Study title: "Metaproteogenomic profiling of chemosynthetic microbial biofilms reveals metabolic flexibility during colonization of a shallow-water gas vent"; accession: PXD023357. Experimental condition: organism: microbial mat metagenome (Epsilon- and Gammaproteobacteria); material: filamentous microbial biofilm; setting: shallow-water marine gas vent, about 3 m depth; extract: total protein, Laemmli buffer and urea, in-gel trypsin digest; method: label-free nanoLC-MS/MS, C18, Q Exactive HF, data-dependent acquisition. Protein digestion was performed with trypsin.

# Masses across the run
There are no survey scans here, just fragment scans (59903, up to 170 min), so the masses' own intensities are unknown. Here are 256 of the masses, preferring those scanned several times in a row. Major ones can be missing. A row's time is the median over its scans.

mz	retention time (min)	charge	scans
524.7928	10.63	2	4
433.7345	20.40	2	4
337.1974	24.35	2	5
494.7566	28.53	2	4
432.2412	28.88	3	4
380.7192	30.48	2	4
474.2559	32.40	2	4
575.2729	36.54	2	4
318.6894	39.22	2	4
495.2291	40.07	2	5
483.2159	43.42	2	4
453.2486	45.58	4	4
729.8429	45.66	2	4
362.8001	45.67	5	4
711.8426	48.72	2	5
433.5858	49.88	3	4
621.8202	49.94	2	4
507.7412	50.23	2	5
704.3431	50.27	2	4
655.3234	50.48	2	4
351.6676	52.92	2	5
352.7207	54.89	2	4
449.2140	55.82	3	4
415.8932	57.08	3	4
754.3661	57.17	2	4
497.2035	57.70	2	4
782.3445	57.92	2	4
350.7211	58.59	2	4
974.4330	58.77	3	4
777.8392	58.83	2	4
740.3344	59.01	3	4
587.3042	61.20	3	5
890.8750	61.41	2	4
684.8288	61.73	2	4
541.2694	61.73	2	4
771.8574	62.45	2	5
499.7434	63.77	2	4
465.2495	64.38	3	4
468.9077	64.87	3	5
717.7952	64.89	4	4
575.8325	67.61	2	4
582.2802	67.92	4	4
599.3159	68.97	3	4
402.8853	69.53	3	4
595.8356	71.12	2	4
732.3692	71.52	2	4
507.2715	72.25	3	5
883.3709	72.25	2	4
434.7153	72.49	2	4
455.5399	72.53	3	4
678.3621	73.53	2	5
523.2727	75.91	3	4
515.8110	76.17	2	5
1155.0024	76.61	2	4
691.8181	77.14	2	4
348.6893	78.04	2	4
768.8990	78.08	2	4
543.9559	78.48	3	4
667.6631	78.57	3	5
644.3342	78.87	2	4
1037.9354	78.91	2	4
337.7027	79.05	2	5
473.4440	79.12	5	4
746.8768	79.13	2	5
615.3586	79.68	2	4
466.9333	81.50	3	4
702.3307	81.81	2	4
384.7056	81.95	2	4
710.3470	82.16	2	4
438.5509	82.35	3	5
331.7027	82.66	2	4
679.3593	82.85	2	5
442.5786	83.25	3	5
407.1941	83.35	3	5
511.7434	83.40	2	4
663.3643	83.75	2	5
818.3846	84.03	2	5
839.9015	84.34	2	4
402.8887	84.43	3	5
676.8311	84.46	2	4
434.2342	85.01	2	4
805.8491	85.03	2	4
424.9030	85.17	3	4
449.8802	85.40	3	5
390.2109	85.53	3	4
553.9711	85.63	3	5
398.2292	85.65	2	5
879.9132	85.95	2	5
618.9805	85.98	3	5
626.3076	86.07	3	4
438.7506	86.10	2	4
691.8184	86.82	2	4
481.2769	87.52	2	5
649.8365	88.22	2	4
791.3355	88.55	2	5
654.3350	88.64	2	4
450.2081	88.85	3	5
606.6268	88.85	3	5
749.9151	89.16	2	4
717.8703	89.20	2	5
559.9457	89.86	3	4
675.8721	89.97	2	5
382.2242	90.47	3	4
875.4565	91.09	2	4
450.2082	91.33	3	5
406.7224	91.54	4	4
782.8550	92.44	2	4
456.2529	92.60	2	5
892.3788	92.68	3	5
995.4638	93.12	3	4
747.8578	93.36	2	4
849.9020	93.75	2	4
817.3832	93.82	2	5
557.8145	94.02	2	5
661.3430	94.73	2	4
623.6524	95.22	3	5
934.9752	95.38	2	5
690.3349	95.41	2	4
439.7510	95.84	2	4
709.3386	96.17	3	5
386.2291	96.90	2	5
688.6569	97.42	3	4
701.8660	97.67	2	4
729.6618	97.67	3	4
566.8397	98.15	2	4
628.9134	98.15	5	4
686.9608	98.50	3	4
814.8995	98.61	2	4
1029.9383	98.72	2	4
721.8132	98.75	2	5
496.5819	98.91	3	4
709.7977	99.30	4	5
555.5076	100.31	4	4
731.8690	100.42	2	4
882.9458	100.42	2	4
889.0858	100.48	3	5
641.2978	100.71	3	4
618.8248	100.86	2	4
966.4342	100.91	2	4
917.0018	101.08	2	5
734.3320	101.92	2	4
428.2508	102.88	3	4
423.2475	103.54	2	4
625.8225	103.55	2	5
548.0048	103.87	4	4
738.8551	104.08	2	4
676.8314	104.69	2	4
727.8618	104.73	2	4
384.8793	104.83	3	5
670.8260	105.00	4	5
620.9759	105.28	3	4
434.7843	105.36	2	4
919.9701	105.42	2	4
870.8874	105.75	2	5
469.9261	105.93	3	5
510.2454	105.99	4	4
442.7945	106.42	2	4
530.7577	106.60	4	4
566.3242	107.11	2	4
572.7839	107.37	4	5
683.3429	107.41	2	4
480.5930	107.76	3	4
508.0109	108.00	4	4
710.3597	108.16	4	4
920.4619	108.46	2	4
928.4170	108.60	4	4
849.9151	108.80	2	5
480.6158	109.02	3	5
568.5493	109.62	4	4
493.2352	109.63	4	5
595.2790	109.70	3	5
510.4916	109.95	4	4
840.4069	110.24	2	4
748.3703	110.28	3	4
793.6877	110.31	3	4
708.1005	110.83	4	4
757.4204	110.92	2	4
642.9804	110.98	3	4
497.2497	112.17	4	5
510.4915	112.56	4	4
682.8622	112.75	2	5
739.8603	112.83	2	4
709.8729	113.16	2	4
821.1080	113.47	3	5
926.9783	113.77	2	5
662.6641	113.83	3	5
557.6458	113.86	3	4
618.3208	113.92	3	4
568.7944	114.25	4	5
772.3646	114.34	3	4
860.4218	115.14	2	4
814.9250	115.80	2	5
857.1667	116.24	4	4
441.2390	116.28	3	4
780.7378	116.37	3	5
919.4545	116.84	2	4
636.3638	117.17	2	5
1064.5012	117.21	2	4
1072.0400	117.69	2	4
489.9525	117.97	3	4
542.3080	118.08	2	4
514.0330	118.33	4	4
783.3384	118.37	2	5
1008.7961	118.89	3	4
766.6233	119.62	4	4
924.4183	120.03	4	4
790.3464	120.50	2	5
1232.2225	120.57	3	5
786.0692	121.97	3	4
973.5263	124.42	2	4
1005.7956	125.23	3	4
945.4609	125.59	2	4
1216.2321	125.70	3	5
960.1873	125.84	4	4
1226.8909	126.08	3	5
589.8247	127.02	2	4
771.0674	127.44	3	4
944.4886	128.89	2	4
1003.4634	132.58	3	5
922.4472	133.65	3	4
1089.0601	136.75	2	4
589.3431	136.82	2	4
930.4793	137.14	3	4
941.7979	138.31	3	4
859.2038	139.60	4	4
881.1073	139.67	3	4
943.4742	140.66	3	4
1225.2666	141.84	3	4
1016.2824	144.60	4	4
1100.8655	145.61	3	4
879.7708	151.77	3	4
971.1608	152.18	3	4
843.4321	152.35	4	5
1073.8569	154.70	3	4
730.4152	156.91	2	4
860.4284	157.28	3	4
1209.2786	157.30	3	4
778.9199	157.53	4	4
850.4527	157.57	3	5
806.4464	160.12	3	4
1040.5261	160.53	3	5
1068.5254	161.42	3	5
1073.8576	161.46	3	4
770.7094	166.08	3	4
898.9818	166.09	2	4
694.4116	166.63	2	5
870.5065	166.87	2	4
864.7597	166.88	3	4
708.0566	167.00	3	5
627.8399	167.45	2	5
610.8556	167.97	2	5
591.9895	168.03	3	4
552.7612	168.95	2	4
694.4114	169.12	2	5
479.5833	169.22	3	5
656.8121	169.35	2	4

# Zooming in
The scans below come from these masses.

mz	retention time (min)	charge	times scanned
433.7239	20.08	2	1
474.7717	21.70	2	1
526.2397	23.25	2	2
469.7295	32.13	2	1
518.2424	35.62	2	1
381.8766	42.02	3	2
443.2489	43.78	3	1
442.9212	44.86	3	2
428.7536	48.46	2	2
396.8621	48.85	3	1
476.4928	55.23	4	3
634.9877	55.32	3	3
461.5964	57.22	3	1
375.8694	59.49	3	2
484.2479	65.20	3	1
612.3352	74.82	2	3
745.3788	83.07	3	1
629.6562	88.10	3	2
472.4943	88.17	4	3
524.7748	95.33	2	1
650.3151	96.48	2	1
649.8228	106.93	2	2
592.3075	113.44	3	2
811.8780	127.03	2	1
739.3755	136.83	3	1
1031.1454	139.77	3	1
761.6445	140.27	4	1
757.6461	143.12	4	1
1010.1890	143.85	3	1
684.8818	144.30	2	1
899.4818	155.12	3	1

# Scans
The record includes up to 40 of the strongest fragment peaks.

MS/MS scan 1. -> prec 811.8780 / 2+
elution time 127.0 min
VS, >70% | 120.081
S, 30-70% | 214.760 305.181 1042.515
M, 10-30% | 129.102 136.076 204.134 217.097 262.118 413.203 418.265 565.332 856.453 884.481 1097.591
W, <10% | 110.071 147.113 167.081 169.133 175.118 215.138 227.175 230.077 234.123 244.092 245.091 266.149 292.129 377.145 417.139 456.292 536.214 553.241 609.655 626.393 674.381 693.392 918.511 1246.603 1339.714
Proposed peptides:
1. FNDGFGEYQFITGK [secure, 99%]
Ion assignments: 120.081 (imm. F) | 305.181 (y3) | 1042.515 (y9) | 129.102 (y1-H2O) | 136.076 (imm. Y) | 418.265 (y4) | 204.134 (y2) | 856.453 (y7) | 262.118 (b2) | 565.332 (y5) | 693.392 (y6) | 147.113 (y1) | 292.129 (internal YQ) | 245.091 (b2-NH3) | 377.145 (b3) | 1246.603 (y11) | 230.077 (internal ND) | 215.138 (internal IT) | 234.123 (a2) | 417.139 (b4-NH3)

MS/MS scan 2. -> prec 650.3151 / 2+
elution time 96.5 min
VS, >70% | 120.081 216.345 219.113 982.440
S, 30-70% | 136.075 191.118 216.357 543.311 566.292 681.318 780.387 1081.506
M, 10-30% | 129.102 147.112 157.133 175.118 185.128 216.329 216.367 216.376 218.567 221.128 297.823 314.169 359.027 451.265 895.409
Proposed peptides:
1. FAVSDVN(+0.98)DLYR [secure, 99%]
Ion assignments: 120.081 (imm. F) | 219.113 (b2) | 982.440 (y8) | 191.118 (a2) | 566.292 (y4) | 780.387 (y6) | 681.318 (y5) | 1081.506 (y9) | 136.075 (imm. Y) | 451.265 (y3) | 175.118 (y1) | 895.409 (y7)

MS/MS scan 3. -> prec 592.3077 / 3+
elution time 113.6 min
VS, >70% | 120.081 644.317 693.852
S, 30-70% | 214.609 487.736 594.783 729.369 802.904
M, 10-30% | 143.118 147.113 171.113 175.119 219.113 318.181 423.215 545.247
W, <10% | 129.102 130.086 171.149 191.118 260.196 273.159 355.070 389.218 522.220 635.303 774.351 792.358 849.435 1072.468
Proposed peptides:
1. GLFAVVVDENEREAAR [secure, 99%]
Ion assignments: 644.317 (y11²⁺) | 693.852 (y12²⁺) | 120.081 (imm. F) | 729.369 (y13²⁺) | 594.783 (y10²⁺) | 802.904 (y14²⁺) | 487.736 (y8²⁺) | 318.181 (b3) | 143.118 (a2) | 219.113 (internal FA) | 545.247 (y9²⁺) | 175.119 (y1) | 171.113 (b2) | 423.215 (y7²⁺) | 389.218 (b4) | 191.118 (internal FA-CO) | 1072.468 (y9-NH3)

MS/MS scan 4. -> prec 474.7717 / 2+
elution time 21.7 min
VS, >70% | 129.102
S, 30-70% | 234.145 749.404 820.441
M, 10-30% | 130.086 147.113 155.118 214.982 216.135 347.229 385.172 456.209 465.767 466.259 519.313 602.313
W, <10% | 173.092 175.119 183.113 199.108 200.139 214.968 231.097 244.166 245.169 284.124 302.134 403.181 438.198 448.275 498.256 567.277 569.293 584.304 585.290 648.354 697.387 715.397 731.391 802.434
Proposed peptides:
1. KAEATTLSK [secure, 98%]
Ion assignments: 129.102 (y1-H2O) | 234.145 (y2) | 820.441 (y8) | 749.404 (y7) | 147.113 (y1) | 466.259 (parent-NH3²⁺) | 130.086 (y1-NH3) | 216.135 (y2-H2O) | 347.229 (y3) | 465.767 (parent-H2O²⁺) | 602.313 (b6) | 302.134 (internal EAT) | 448.275 (y4) | 802.434 (b8) | 183.113 (b2-NH3) | 584.304 (b6-H2O) | 200.139 (b2) | 715.397 (b7) | 284.124 (internal EAT-H2O) | 403.181 (internal EATT) | 731.391 (y7-H2O) | 585.290 (b6-NH3) | 173.092 (internal AT) | 697.387 (b7-H2O)

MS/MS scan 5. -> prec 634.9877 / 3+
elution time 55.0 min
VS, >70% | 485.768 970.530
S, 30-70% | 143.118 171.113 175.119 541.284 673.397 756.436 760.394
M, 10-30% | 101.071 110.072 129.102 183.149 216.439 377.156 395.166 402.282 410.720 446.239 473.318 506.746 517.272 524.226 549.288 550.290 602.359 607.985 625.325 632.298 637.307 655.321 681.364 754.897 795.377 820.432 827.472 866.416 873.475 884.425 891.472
Proposed peptides:
1. EQHFITGAQAM(+15.99)AEAVKR [secure, 99%]
Ion assignments: 673.397 (y6) | 143.118 (internal AV-CO) | 175.119 (y1) | 171.113 (internal AV) | 756.436 (y7-CH4SO) | 602.359 (y5) | 473.318 (y4) | 827.472 (y8-CH4SO) | 884.425 (b8) | 891.472 (y8) | 820.432 (y7) | 395.166 (b3) | 506.746 (b9²⁺) | 110.072 (imm. H) | 402.282 (y3) | 795.377 (b7-H2O) | 410.720 (y7²⁺) | 655.321 (b5) | 637.307 (b5-H2O) | 446.239 (y8²⁺) | 524.226 (b4-H2O) | 866.416 (b8-H2O) | 681.364 (y13²⁺) | 549.288 (y15³⁺) | 101.071 (imm. Q) | 377.156 (b3-H2O) | 754.897 (y14²⁺)

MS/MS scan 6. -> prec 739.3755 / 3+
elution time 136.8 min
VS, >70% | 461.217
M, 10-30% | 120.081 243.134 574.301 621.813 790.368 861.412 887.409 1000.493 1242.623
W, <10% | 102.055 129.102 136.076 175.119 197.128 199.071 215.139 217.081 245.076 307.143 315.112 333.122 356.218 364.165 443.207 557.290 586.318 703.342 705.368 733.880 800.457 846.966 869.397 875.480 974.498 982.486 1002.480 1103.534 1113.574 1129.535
Proposed peptides: unassigned

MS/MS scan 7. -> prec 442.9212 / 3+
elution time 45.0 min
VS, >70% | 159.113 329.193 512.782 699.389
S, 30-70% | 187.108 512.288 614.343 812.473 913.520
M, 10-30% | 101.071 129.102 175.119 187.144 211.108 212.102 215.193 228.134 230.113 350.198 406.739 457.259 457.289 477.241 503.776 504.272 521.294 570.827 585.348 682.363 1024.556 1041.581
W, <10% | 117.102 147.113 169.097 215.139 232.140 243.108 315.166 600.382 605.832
Proposed peptides:
1. VSVQTLNQKPGR [secure, 99%]
Ion assignments: 329.193 (y3) | 159.113 (a2) | 512.782 (y9-NH3²⁺) | 699.389 (y6) | 913.520 (y8) | 512.288 (y9-H2O²⁺) | 187.108 (b2) | 812.473 (y7) | 614.343 (y11²⁺) | 457.259 (y8²⁺) | 228.134 (internal VQ) | 521.294 (y9²⁺) | 570.827 (y10²⁺) | 585.348 (y5) | 1041.581 (y9) | 350.198 (y6²⁺) | 175.119 (y1) | 101.071 (imm. Q) | 457.289 (y4) | 187.144 (internal TL-CO) | 682.363 (y6-NH3) | 406.739 (y7²⁺) | 212.102 (internal QT-H2O) | 1024.556 (y9-NH3) | 230.113 (internal QT) | 315.166 (internal SVQ) | 605.832 (y11-NH3²⁺) | 243.108 (internal NQ) | 169.097 (b2-H2O) | 215.139 (internal TL) | 232.140 (y2)

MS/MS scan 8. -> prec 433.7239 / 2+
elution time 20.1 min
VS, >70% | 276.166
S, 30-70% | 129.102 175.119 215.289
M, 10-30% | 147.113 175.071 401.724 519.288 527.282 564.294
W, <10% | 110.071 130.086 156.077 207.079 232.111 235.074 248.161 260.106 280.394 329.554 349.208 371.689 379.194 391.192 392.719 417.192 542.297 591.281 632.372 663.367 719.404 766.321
Proposed peptides:
1. M(+15.99)SIKDTR [secure, 99%]
Ion assignments: 276.166 (y2) | 175.119 (y1) | 401.724 (parent-CH4SO²⁺) | 519.288 (y4) | 527.282 (b5-CH4SO) | 391.192 (y3) | 719.404 (y6) | 591.281 (b5) | 632.372 (y5) | 235.074 (b2) | 207.079 (a2)

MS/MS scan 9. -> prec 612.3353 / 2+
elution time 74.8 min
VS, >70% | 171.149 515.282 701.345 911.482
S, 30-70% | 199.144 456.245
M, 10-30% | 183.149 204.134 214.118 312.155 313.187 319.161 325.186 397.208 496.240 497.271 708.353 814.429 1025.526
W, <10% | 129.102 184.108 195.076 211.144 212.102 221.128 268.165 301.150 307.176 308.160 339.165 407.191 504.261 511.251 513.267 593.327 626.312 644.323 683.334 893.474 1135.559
Proposed peptides:
1. VVNPLGEPVDGK [secure, 99%]
Ion assignments: 515.282 (y5) | 171.149 (a2) | 911.482 (y9) | 701.345 (y7) | 199.144 (b2) | 456.245 (y9²⁺) | 1025.526 (y10) | 814.429 (y8) | 204.134 (y2) | 313.187 (b3) | 319.161 (y3) | 397.208 (internal PLGE) | 183.149 (internal PL-CO) | 325.186 (internal NPL) | 214.118 (internal VN) | 497.271 (y5-H2O) | 312.155 (internal PVD) | 212.102 (internal NP) | 211.144 (internal PL) | 893.474 (y9-H2O) | 268.165 (internal PLG) | 644.323 (y6) | 513.267 (y10²⁺) | 626.312 (y6-H2O) | 129.102 (y1-H2O) | 683.334 (y7-H2O) | 301.150 (y3-H2O) | 184.108 (internal NP-CO) | 593.327 (internal PLGEPV) | 504.261 (y10-H2O²⁺)

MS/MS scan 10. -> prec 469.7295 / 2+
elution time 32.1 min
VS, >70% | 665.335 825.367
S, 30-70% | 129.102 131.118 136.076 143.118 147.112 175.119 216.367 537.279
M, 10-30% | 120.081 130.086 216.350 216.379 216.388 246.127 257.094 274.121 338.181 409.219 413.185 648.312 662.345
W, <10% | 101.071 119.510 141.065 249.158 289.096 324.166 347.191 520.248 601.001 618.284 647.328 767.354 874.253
Proposed peptides:
1. LC(+57.02)QQAYR [secure, 98%]
Ion assignments: 665.335 (y5) | 825.367 (y6) | 175.119 (y1) | 537.279 (y4) | 136.076 (imm. Y) | 648.312 (y5-NH3) | 413.185 (y6²⁺) | 246.127 (a2) | 409.219 (y3) | 338.181 (y2) | 274.121 (b2) | 289.096 (internal C(+57.02)Q) | 520.248 (y4-NH3) | 101.071 (imm. Q)

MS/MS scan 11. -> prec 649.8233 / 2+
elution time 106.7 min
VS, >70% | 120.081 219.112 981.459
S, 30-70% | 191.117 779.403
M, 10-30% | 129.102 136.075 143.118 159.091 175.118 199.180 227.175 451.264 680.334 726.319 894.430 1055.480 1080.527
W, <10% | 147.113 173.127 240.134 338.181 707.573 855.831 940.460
Compared with scan 2, this peptide measures about 0.98 Da lighter. Shared peaks include that scan's b2, y1 and y3. Shifted by that mass: scan 2's y5 to 680.334, y6 to 779.403, y7 to 894.430, y8 to 981.459, y9 to 1080.527.
Proposed peptides:
1. FAVSDVNDLYR [secure, 99%]
Ion assignments: 981.459 (y8) | 219.112 (b2) | 120.081 (imm. F) | 191.117 (a2) | 779.403 (y6) | 1080.527 (y9) | 136.075 (imm. Y) | 680.334 (y5) | 894.430 (y7) | 175.118 (y1) | 451.264 (y3) | 338.181 (y2)

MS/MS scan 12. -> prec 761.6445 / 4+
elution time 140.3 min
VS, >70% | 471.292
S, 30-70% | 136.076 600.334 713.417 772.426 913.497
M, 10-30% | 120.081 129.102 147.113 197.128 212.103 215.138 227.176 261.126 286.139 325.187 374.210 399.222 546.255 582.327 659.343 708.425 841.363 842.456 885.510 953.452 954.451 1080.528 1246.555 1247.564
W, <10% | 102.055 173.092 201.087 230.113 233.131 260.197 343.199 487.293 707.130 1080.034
Proposed peptides:
1. ADVIM(+15.99)ILLPDENQKEIYEAEIEPNLK [secure, 99%]
Ion assignments: 471.292 (y4) | 136.076 (imm. Y) | 713.417 (y6) | 600.334 (y5) | 772.426 (b7) | 913.497 (y8) | 582.327 (y5-H2O) | 659.343 (b6) | 546.255 (b5) | 286.139 (b3) | 842.456 (y7) | 374.210 (internal IM(+15.99)I) | 1080.528 (y18²⁺ isotope) | 325.187 (internal PNL) | 261.126 (internal IM(+15.99)) | 129.102 (y1-H2O) | 147.113 (y1) | 227.176 (internal IL) | 212.103 (internal PN) | 399.222 (b4) | 708.425 (b7-CH4SO) | 885.510 (b8) | 1080.034 (y18²⁺) | 201.087 (internal EA) | 260.197 (y2) | 233.131 (internal IM(+15.99)-CO) | 102.055 (imm. E) | 173.092 (internal EA-CO) | 487.293 (internal IM(+15.99)IL)

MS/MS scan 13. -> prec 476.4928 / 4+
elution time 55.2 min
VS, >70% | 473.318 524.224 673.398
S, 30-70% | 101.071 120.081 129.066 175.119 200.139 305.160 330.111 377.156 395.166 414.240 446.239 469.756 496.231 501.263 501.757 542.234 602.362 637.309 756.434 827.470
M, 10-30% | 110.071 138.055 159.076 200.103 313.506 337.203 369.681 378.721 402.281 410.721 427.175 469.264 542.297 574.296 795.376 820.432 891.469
Same neutral mass as scan 5, at another charge and at about the same time. Recurring here: scan 5's y3, y4, y5, y6, y7, y7²⁺, y8 and y8²⁺.
Proposed peptides:
1. EQHFITGAQAM(+15.99)AEAVKR [secure, 99%]
Ion assignments: 673.398 (y6) | 473.318 (y4) | 524.224 (b4-H2O) | 501.757 (y9-NH3²⁺) | 377.156 (b3-H2O) | 395.166 (b3) | 602.362 (y5) | 175.119 (y1) | 446.239 (y8²⁺) | 101.071 (imm. Q) | 501.263 (y9-H2O²⁺) | 414.240 (y8-CH4SO²⁺) | 542.234 (b4) | 756.434 (y7-CH4SO) | 827.470 (y8-CH4SO) | 637.309 (b5-H2O) | 120.081 (imm. F) | 129.066 (internal GA) | 402.281 (y3) | 378.721 (y7-CH4SO²⁺) | 820.432 (y7) | 891.469 (y8) | 369.681 (b6-H2O²⁺) | 795.376 (b7-H2O) | 410.721 (y7²⁺) | 337.203 (y6²⁺) | 110.071 (imm. H) | 542.297 (y11-CH4SO²⁺) | 200.103 (internal AQ) | 159.076 (internal TG) | 574.296 (y11²⁺)

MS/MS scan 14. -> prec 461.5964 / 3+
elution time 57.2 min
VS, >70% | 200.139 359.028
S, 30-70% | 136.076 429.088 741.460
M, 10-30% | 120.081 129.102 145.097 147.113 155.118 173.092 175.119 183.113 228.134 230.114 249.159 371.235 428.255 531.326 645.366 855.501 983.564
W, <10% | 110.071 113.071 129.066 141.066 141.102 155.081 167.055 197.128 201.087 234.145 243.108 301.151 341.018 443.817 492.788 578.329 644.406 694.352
Proposed peptides:
1. NITAGANPIEVKR [secure, 99%]
Ion assignments: 200.139 (a2) | 741.460 (y6) | 175.119 (y1) | 531.326 (y4) | 983.564 (y9) | 371.235 (y6²⁺) | 230.114 (internal TAG) | 855.501 (y7) | 228.134 (b2) | 428.255 (y7²⁺) | 578.329 (y11²⁺) | 243.108 (internal GAN) | 644.406 (y5) | 301.151 (internal TAGA)

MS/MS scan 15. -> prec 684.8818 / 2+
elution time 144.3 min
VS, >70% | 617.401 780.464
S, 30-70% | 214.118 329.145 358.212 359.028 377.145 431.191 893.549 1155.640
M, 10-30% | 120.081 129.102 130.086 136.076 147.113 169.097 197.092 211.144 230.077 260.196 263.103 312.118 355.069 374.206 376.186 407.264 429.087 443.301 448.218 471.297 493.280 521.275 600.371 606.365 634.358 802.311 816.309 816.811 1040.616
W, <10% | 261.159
Proposed peptides:
1. VNDFIYPLFIK [secure, 99%]
Ion assignments: 617.401 (y5) | 780.464 (y6) | 329.145 (b3) | 358.212 (internal PLF) | 214.118 (b2) | 893.549 (y7) | 377.145 (internal NDF) | 1155.640 (y9) | 407.264 (y3) | 120.081 (imm. F) | 600.371 (y5-NH3) | 230.077 (internal ND) | 211.144 (internal PL) | 1040.616 (y8) | 260.196 (y2) | 147.113 (y1) | 471.297 (internal PLFI) | 197.092 (b2-NH3) | 129.102 (y1-H2O) | 376.186 (internal DFI) | 521.275 (internal FIYP) | 136.076 (imm. Y) | 130.086 (y1-NH3) | 312.118 (b3-NH3) | 374.206 (internal IYP) | 263.103 (internal DF) | 261.159 (internal FI)

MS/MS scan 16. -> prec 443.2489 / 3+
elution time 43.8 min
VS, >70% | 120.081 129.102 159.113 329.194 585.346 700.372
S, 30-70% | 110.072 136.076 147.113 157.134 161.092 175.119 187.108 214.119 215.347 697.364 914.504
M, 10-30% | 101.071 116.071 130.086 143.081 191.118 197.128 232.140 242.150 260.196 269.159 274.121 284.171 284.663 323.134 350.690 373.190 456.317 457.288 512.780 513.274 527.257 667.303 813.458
Relative to scan 7, this peptide measures about 0.98 Da heavier. Recurring here: that scan's b2, y1, y2, y3, y4 and y5. Moved by the same mass, divided by the ion's charge: that scan's y6 to 700.372, y6²⁺ to 350.690, y7 to 813.458, y8 to 914.504.
Proposed peptides:
1. VSVQTLN(+0.98)QKPGR [secure, 98%]
Ion assignments: 159.113 (a2) | 329.194 (y3) | 700.372 (y6) | 585.346 (y5) | 187.108 (b2) | 914.504 (y8) | 175.119 (y1) | 232.140 (y2) | 457.288 (y4) | 813.458 (y7) | 350.690 (y6²⁺) | 513.274 (y9-NH3²⁺) | 284.663 (y5-NH3²⁺) | 512.780 (y9-H2O²⁺) | 101.071 (imm. Q)

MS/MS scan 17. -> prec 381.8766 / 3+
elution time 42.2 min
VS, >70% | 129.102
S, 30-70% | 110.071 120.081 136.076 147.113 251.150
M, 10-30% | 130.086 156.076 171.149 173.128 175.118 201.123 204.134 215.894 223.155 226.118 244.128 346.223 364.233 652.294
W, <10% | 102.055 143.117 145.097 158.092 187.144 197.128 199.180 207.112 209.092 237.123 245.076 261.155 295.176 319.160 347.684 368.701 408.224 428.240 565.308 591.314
Proposed peptides:
1. HLIKDEFNK [secure, 99%]
Ion assignments: 129.102 (y1-H2O) | 110.071 (imm. H) | 251.150 (b2) | 147.113 (y1) | 120.081 (imm. F) | 130.086 (y1-NH3) | 346.223 (b3-H2O) | 223.155 (a2) | 364.233 (b3) | 652.294 (y5) | 244.128 (y2-NH3) | 408.224 (y3) | 295.176 (b5-H2O²⁺) | 261.155 (y2) | 245.076 (internal DE) | 102.055 (imm. E) | 368.701 (b6²⁺)

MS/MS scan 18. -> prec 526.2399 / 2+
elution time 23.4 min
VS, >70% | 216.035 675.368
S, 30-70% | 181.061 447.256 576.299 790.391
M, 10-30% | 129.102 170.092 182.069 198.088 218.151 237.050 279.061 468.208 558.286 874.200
Proposed peptides:
1. NM(+15.99)DVETQAK [secure, 99%]
Ion assignments: 675.368 (y6) | 790.391 (y7) | 447.256 (y4) | 576.299 (y5) | 218.151 (y2) | 129.102 (y1-H2O) | 558.286 (y5-H2O) | 198.088 (b2-CH4SO)

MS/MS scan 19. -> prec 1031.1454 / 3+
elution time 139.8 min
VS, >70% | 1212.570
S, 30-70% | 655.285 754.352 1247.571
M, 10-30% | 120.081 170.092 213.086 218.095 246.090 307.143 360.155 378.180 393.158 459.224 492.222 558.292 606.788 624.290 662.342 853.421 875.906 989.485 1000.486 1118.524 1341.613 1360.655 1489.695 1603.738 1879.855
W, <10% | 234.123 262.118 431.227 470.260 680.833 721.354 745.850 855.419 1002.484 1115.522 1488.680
Proposed peptides: no peptide assigned

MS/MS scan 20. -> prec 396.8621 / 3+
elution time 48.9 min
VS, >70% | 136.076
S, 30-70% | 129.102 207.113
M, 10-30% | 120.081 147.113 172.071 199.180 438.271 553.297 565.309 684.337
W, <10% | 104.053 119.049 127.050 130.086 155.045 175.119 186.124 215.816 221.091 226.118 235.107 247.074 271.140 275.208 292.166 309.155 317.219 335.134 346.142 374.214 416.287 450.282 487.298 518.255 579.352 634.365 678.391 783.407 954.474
Proposed peptides:
1. AYGNVMDYKK [secure, 99%]
Ion assignments: 136.076 (imm. Y) | 207.113 (a2) | 129.102 (y1-H2O) | 172.071 (internal GN) | 684.337 (y5) | 553.297 (y4) | 147.113 (y1) | 438.271 (y3) | 130.086 (y1-NH3) | 783.407 (y6) | 275.208 (y2) | 292.166 (internal YK) | 335.134 (internal YGN) | 271.140 (internal GNV) | 235.107 (b2) | 954.474 (y8) | 346.142 (internal VMD) | 104.053 (imm. M) | 221.091 (internal YG) | 247.074 (internal MD)

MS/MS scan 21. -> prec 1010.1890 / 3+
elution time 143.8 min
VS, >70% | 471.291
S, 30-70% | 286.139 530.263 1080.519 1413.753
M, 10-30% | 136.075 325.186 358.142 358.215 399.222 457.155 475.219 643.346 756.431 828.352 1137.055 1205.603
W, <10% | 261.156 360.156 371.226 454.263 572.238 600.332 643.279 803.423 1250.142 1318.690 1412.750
Against scan 12, the neutral mass is about 15.00 Da lighter. The peaks in common include scan 12's b3, b4, y4 and y5.
Proposed peptides:
1. ADVIMILLPDEN(+0.98)QKEIYEAEIEPNLK [favoured, 65%]
2. ADVIMILLPDENQ(+0.98)KEIYEAEIEPNLK [outside chance, 20%]
Ion assignments for the first candidate: 471.291 (y4) | 1080.519 (y18²⁺) | 286.139 (b3) | 530.263 (b5) | 643.346 (b6) | 399.222 (b4) | 1137.055 (y19²⁺) | 1205.603 (y10) | 136.075 (imm. Y) | 457.155 (internal PDEN(+0.98)) | 358.215 (internal IMI) | 756.431 (b7) | 325.186 (internal PNL) | 1318.690 (y11) | 1250.142 (y21²⁺) | 454.263 (y4-NH3) | 371.226 (a4) | 600.332 (y5)

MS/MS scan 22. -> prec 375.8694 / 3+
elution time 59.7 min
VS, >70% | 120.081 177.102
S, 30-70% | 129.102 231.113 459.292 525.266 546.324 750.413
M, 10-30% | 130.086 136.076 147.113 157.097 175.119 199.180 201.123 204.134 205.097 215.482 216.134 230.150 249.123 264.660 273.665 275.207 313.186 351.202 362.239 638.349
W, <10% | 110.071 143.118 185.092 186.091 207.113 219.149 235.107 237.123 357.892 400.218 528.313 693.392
Proposed peptides:
1. EFVGFSPSKK [secure, 99%]
Ion assignments: 120.081 (imm. F) | 177.102 (internal GF-CO) | 546.324 (y5) | 459.292 (y4) | 129.102 (y1-H2O) | 750.413 (y7) | 205.097 (internal GF) | 147.113 (y1) | 216.134 (internal SK) | 313.186 (internal PSK) | 249.123 (a2) | 230.150 (y4²⁺) | 362.239 (y3) | 273.665 (y5²⁺) | 157.097 (internal VG) | 264.660 (y5-H2O²⁺) | 275.207 (y2) | 130.086 (y1-NH3) | 693.392 (y6) | 185.092 (internal SP) | 207.113 (internal FS-CO) | 235.107 (internal FS) | 528.313 (y5-H2O) | 400.218 (internal SPSK)

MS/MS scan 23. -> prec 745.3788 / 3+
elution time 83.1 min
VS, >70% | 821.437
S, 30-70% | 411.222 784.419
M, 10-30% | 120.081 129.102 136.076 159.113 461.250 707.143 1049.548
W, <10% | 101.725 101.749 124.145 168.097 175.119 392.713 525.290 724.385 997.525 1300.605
Proposed peptides:
1. SVKGEVYSSTFDLPAQNHVR [probable, 90%]
Ion assignments: 821.437 (y7) | 411.222 (y7²⁺) | 136.076 (imm. Y) | 120.081 (imm. F) | 1049.548 (y9) | 159.113 (a2) | 724.385 (y6) | 1300.605 (b12) | 525.290 (y4) | 175.119 (y1)

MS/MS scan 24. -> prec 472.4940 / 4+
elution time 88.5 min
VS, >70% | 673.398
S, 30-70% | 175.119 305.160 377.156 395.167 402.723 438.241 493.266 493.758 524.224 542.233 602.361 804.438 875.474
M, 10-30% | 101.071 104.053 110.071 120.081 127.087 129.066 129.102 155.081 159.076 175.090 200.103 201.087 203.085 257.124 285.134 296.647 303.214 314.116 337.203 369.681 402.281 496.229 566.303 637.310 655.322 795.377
Relative to scan 5, this peptide measures about 15.99 Da lighter. Shared peaks include scan 5's b3, b5, y1, y3, y5 and y6. Shifted by that mass, divided by the ion's charge: that scan's y7 to 804.438, y7²⁺ to 402.723, y8 to 875.474, y8²⁺ to 438.241.
Proposed peptides:
1. EQHFITGAQAMAEAVKR [secure, 99%]
Ion assignments: 673.398 (y6) | 493.758 (y9-NH3²⁺) | 602.361 (y5) | 804.438 (y7) | 377.156 (b3-H2O) | 875.474 (y8) | 524.224 (b4-H2O) | 438.241 (y8²⁺) | 175.119 (y1) | 402.723 (y7²⁺) | 395.167 (b3) | 493.266 (y9-H2O²⁺) | 542.233 (b4) | 101.071 (imm. Q) | 337.203 (y6²⁺) | 175.090 (internal AM-CO) | 200.103 (internal AQ) | 795.377 (b7-H2O) | 120.081 (imm. F) | 402.281 (y3) | 637.310 (b5-H2O) | 203.085 (internal AM) | 303.214 (y2) | 104.053 (imm. M) | 369.681 (b6-H2O²⁺) | 129.066 (internal GA) | 566.303 (y11²⁺) | 655.322 (b5) | 110.071 (imm. H) | 285.134 (internal HF) | 257.124 (internal GAQ) | 159.076 (internal TG) | 201.087 (internal AE)

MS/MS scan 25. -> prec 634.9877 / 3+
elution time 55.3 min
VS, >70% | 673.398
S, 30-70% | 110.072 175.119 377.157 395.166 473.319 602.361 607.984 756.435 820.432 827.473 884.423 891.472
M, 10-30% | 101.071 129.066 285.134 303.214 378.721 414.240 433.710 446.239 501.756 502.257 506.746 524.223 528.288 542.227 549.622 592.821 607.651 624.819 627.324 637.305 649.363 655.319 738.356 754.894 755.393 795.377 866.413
Same precursor as scan 5 and at about the same time. Recurring here: scan 5's y1, y4, y5, y6, y7, y8, y8²⁺ and y14²⁺.
Proposed peptides:
1. EQHFITGAQAM(+15.99)AEAVKR [secure, 99%]
Ion assignments: 673.398 (y6) | 602.361 (y5) | 473.319 (y4) | 827.473 (y8-CH4SO) | 756.435 (y7-CH4SO) | 175.119 (y1) | 820.432 (y7) | 395.166 (b3) | 110.072 (imm. H) | 891.472 (y8) | 377.157 (b3-H2O) | 884.423 (b8) | 795.377 (b7-H2O) | 101.071 (imm. Q) | 655.319 (b5) | 637.305 (b5-H2O) | 524.223 (b4-H2O) | 755.393 (y14²⁺ isotope) | 624.819 (y12²⁺) | 129.066 (internal GA) | 285.134 (internal HF) | 506.746 (b9²⁺) | 446.239 (y8²⁺) | 303.214 (y2) | 866.413 (b8-H2O) | 414.240 (y8-CH4SO²⁺) | 738.356 (b6-H2O) | 627.324 (a5) | 592.821 (y12-CH4SO²⁺) | 754.894 (y14²⁺) | 502.257 (y9-NH3²⁺ isotope) | 501.756 (y9-NH3²⁺) | 433.710 (b8-H2O²⁺)

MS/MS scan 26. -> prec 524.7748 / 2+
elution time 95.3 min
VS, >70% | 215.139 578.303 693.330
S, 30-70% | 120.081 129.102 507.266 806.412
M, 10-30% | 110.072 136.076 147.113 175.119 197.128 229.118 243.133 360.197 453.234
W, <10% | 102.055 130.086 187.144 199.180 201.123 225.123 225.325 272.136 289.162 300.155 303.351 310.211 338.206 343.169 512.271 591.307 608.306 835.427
Proposed peptides:
1. ELIDAFANR [probable, 90%]
2. ELLDAFANR [outside chance, 10%]
Ion assignments for the first candidate: 693.330 (y6) | 215.139 (a2) | 578.303 (y5) | 806.412 (y7) | 507.266 (y4) | 120.081 (imm. F) | 243.133 (b2) | 360.197 (y3) | 175.119 (y1) | 453.234 (b4-H2O) | 229.118 (internal ID) | 225.123 (b2-H2O) | 201.123 (internal ID-CO) | 102.055 (a1) | 300.155 (internal IDA) | 338.206 (b3-H2O) | 272.136 (y2-NH3) | 343.169 (y3-NH3) | 289.162 (y2)

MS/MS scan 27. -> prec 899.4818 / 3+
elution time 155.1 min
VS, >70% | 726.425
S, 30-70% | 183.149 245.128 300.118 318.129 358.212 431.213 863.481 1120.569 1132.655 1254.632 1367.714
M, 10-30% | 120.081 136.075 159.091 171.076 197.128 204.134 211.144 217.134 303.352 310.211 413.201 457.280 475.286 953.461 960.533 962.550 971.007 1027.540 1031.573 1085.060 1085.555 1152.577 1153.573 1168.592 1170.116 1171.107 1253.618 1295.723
Proposed peptides: no confident match

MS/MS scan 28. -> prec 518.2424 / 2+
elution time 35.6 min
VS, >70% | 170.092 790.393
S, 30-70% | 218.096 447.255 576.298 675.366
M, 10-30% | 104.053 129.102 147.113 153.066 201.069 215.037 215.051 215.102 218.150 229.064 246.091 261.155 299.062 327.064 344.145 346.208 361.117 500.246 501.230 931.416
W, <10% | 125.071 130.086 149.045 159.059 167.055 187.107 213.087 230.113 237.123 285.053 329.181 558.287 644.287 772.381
Compared with scan 18, the neutral mass is about 16.00 Da lighter. Recurring here: scan 18's y2, y4, y5, y6 and y7.
Proposed peptides:
1. NMDVETQAK [secure, 99%]
Ion assignments: 790.393 (y7) | 218.096 (a2) | 675.366 (y6) | 447.255 (y4) | 576.298 (y5) | 246.091 (b2) | 229.064 (b2-NH3) | 218.150 (y2) | 361.117 (b3) | 129.102 (y1-H2O) | 147.113 (y1) | 346.208 (y3) | 344.145 (internal DVE) | 104.053 (imm. M) | 215.102 (internal DV) | 329.181 (y3-NH3) | 558.287 (y5-H2O) | 230.113 (internal TQ) | 187.107 (internal DV-CO) | 772.381 (y7-H2O) | 130.086 (y1-NH3)

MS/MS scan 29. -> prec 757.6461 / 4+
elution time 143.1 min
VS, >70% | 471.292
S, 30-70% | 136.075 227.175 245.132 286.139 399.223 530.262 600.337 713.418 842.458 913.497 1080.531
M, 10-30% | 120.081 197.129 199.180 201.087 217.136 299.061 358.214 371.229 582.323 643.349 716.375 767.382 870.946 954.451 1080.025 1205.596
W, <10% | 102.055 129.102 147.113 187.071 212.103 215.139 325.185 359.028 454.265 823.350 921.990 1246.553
Against scan 12, the neutral mass is about 15.99 Da lighter. The peaks in common include scan 12's b4, y1, y4, y5, y6, y7, y8 and y18²⁺. Shifted by that mass: scan 12's b5 to 530.262, b6 to 643.349.
Proposed peptides:
1. ADVIMILLPDENQKEIYEAEIEPNLK [secure, 99%]
Ion assignments: 471.292 (y4) | 1080.531 (y18²⁺ isotope) | 286.139 (b3) | 913.497 (y8) | 136.075 (imm. Y) | 600.337 (y5) | 713.418 (y6) | 842.458 (y7) | 399.223 (b4) | 245.132 (internal IM) | 227.175 (internal IL) | 530.262 (b5) | 358.214 (internal IMI) | 1080.025 (y18²⁺) | 199.180 (internal IL-CO) | 217.136 (internal IM-CO) | 582.323 (y5-H2O) | 643.349 (b6) | 371.229 (a4) | 201.087 (internal EA) | 1205.596 (y10) | 147.113 (y1) | 187.071 (b2) | 454.265 (y4-NH3) | 102.055 (imm. E) | 129.102 (y1-H2O) | 325.185 (internal PNL) | 212.103 (internal PN)

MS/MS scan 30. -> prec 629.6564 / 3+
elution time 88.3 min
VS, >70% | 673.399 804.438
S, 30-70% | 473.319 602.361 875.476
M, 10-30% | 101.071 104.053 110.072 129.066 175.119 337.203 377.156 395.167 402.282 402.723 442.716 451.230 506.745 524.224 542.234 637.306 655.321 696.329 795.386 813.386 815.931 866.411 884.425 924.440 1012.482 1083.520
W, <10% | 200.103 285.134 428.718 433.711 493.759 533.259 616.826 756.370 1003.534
Same neutral mass as scan 24, at another charge and at about the same time. Recurring here: scan 24's y1, y3, y5, y6, y6²⁺, y7, y7²⁺ and y8.
Proposed peptides:
1. EQHFITGAQAMAEAVKR [secure, 99%]
Ion assignments: 673.399 (y6) | 804.438 (y7) | 875.476 (y8) | 602.361 (y5) | 473.319 (y4) | 884.425 (b8) | 175.119 (y1) | 506.745 (b9²⁺) | 104.053 (imm. M) | 101.071 (imm. Q) | 395.167 (b3) | 402.723 (y7²⁺) | 1083.520 (b10) | 110.072 (imm. H) | 655.321 (b5) | 337.203 (y6²⁺) | 402.282 (y3) | 524.224 (b4-H2O) | 129.066 (internal GA) | 1012.482 (b9) | 377.156 (b3-H2O) | 637.306 (b5-H2O) | 542.234 (b4) | 813.386 (b7) | 866.411 (b8-H2O) | 442.716 (b8²⁺) | 533.259 (b10-H2O²⁺) | 433.711 (b8-H2O²⁺) | 756.370 (b6) | 616.826 (y12²⁺) | 1003.534 (y9) | 493.759 (y9-NH3²⁺) | 285.134 (internal HF) | 200.103 (internal AQ)

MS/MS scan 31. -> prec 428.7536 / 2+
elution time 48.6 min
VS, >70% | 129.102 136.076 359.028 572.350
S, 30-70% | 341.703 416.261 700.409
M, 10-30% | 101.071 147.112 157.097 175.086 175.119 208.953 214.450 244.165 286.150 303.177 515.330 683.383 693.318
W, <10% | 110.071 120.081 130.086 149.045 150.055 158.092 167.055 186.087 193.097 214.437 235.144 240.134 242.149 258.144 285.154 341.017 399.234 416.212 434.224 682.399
Proposed peptides:
1. GVQGVLQR [secure, 99%]
Ion assignments: 572.350 (y5) | 129.102 (a2) | 700.409 (y6) | 416.261 (y3) | 683.383 (y6-NH3) | 303.177 (y2) | 175.119 (y1) | 101.071 (imm. Q) | 157.097 (b2) | 515.330 (y4) | 286.150 (y2-NH3) | 285.154 (b3) | 399.234 (y3-NH3) | 242.149 (internal LQ) | 186.087 (internal QG) | 158.092 (y1-NH3)

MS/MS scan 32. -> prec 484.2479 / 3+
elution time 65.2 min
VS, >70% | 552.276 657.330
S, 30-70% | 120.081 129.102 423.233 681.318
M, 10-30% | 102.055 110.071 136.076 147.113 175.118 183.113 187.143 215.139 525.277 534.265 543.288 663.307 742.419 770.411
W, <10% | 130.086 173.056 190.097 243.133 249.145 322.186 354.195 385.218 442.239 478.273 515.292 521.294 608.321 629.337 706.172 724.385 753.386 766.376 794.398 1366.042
Proposed peptides: unidentified

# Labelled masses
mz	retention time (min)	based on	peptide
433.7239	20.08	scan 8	M(+15.99)SIKDTR
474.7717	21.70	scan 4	KAEATTLSK
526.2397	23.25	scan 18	NM(+15.99)DVETQAK
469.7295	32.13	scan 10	LC(+57.02)QQAYR
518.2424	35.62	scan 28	NMDVETQAK
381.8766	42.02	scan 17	HLIKDEFNK
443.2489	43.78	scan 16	VSVQTLN(+0.98)QKPGR
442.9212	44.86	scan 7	VSVQTLNQKPGR
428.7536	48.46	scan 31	GVQGVLQR
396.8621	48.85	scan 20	AYGNVMDYKK
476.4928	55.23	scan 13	EQHFITGAQAM(+15.99)AEAVKR
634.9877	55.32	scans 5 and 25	EQHFITGAQAM(+15.99)AEAVKR
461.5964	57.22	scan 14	NITAGANPIEVKR
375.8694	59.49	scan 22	EFVGFSPSKK
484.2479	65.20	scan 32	unknown
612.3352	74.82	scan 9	VVNPLGEPVDGK
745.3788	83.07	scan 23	SVKGEVYSSTFDLPAQNHVR
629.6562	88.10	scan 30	EQHFITGAQAMAEAVKR
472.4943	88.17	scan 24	EQHFITGAQAMAEAVKR
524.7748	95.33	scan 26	ELIDAFANR
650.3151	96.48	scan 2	FAVSDVN(+0.98)DLYR
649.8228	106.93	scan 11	FAVSDVNDLYR
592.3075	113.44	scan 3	GLFAVVVDENEREAAR
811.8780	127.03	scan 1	FNDGFGEYQFITGK
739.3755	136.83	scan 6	unknown
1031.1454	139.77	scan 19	unknown
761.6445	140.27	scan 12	ADVIM(+15.99)ILLPDENQKEIYEAEIEPNLK
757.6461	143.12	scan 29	ADVIMILLPDENQKEIYEAEIEPNLK
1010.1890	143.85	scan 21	ADVIMILLPDEN(+0.98)QKEIYEAEIEPNLK (site uncertain)
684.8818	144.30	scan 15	VNDFIYPLFIK
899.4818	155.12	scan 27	unknown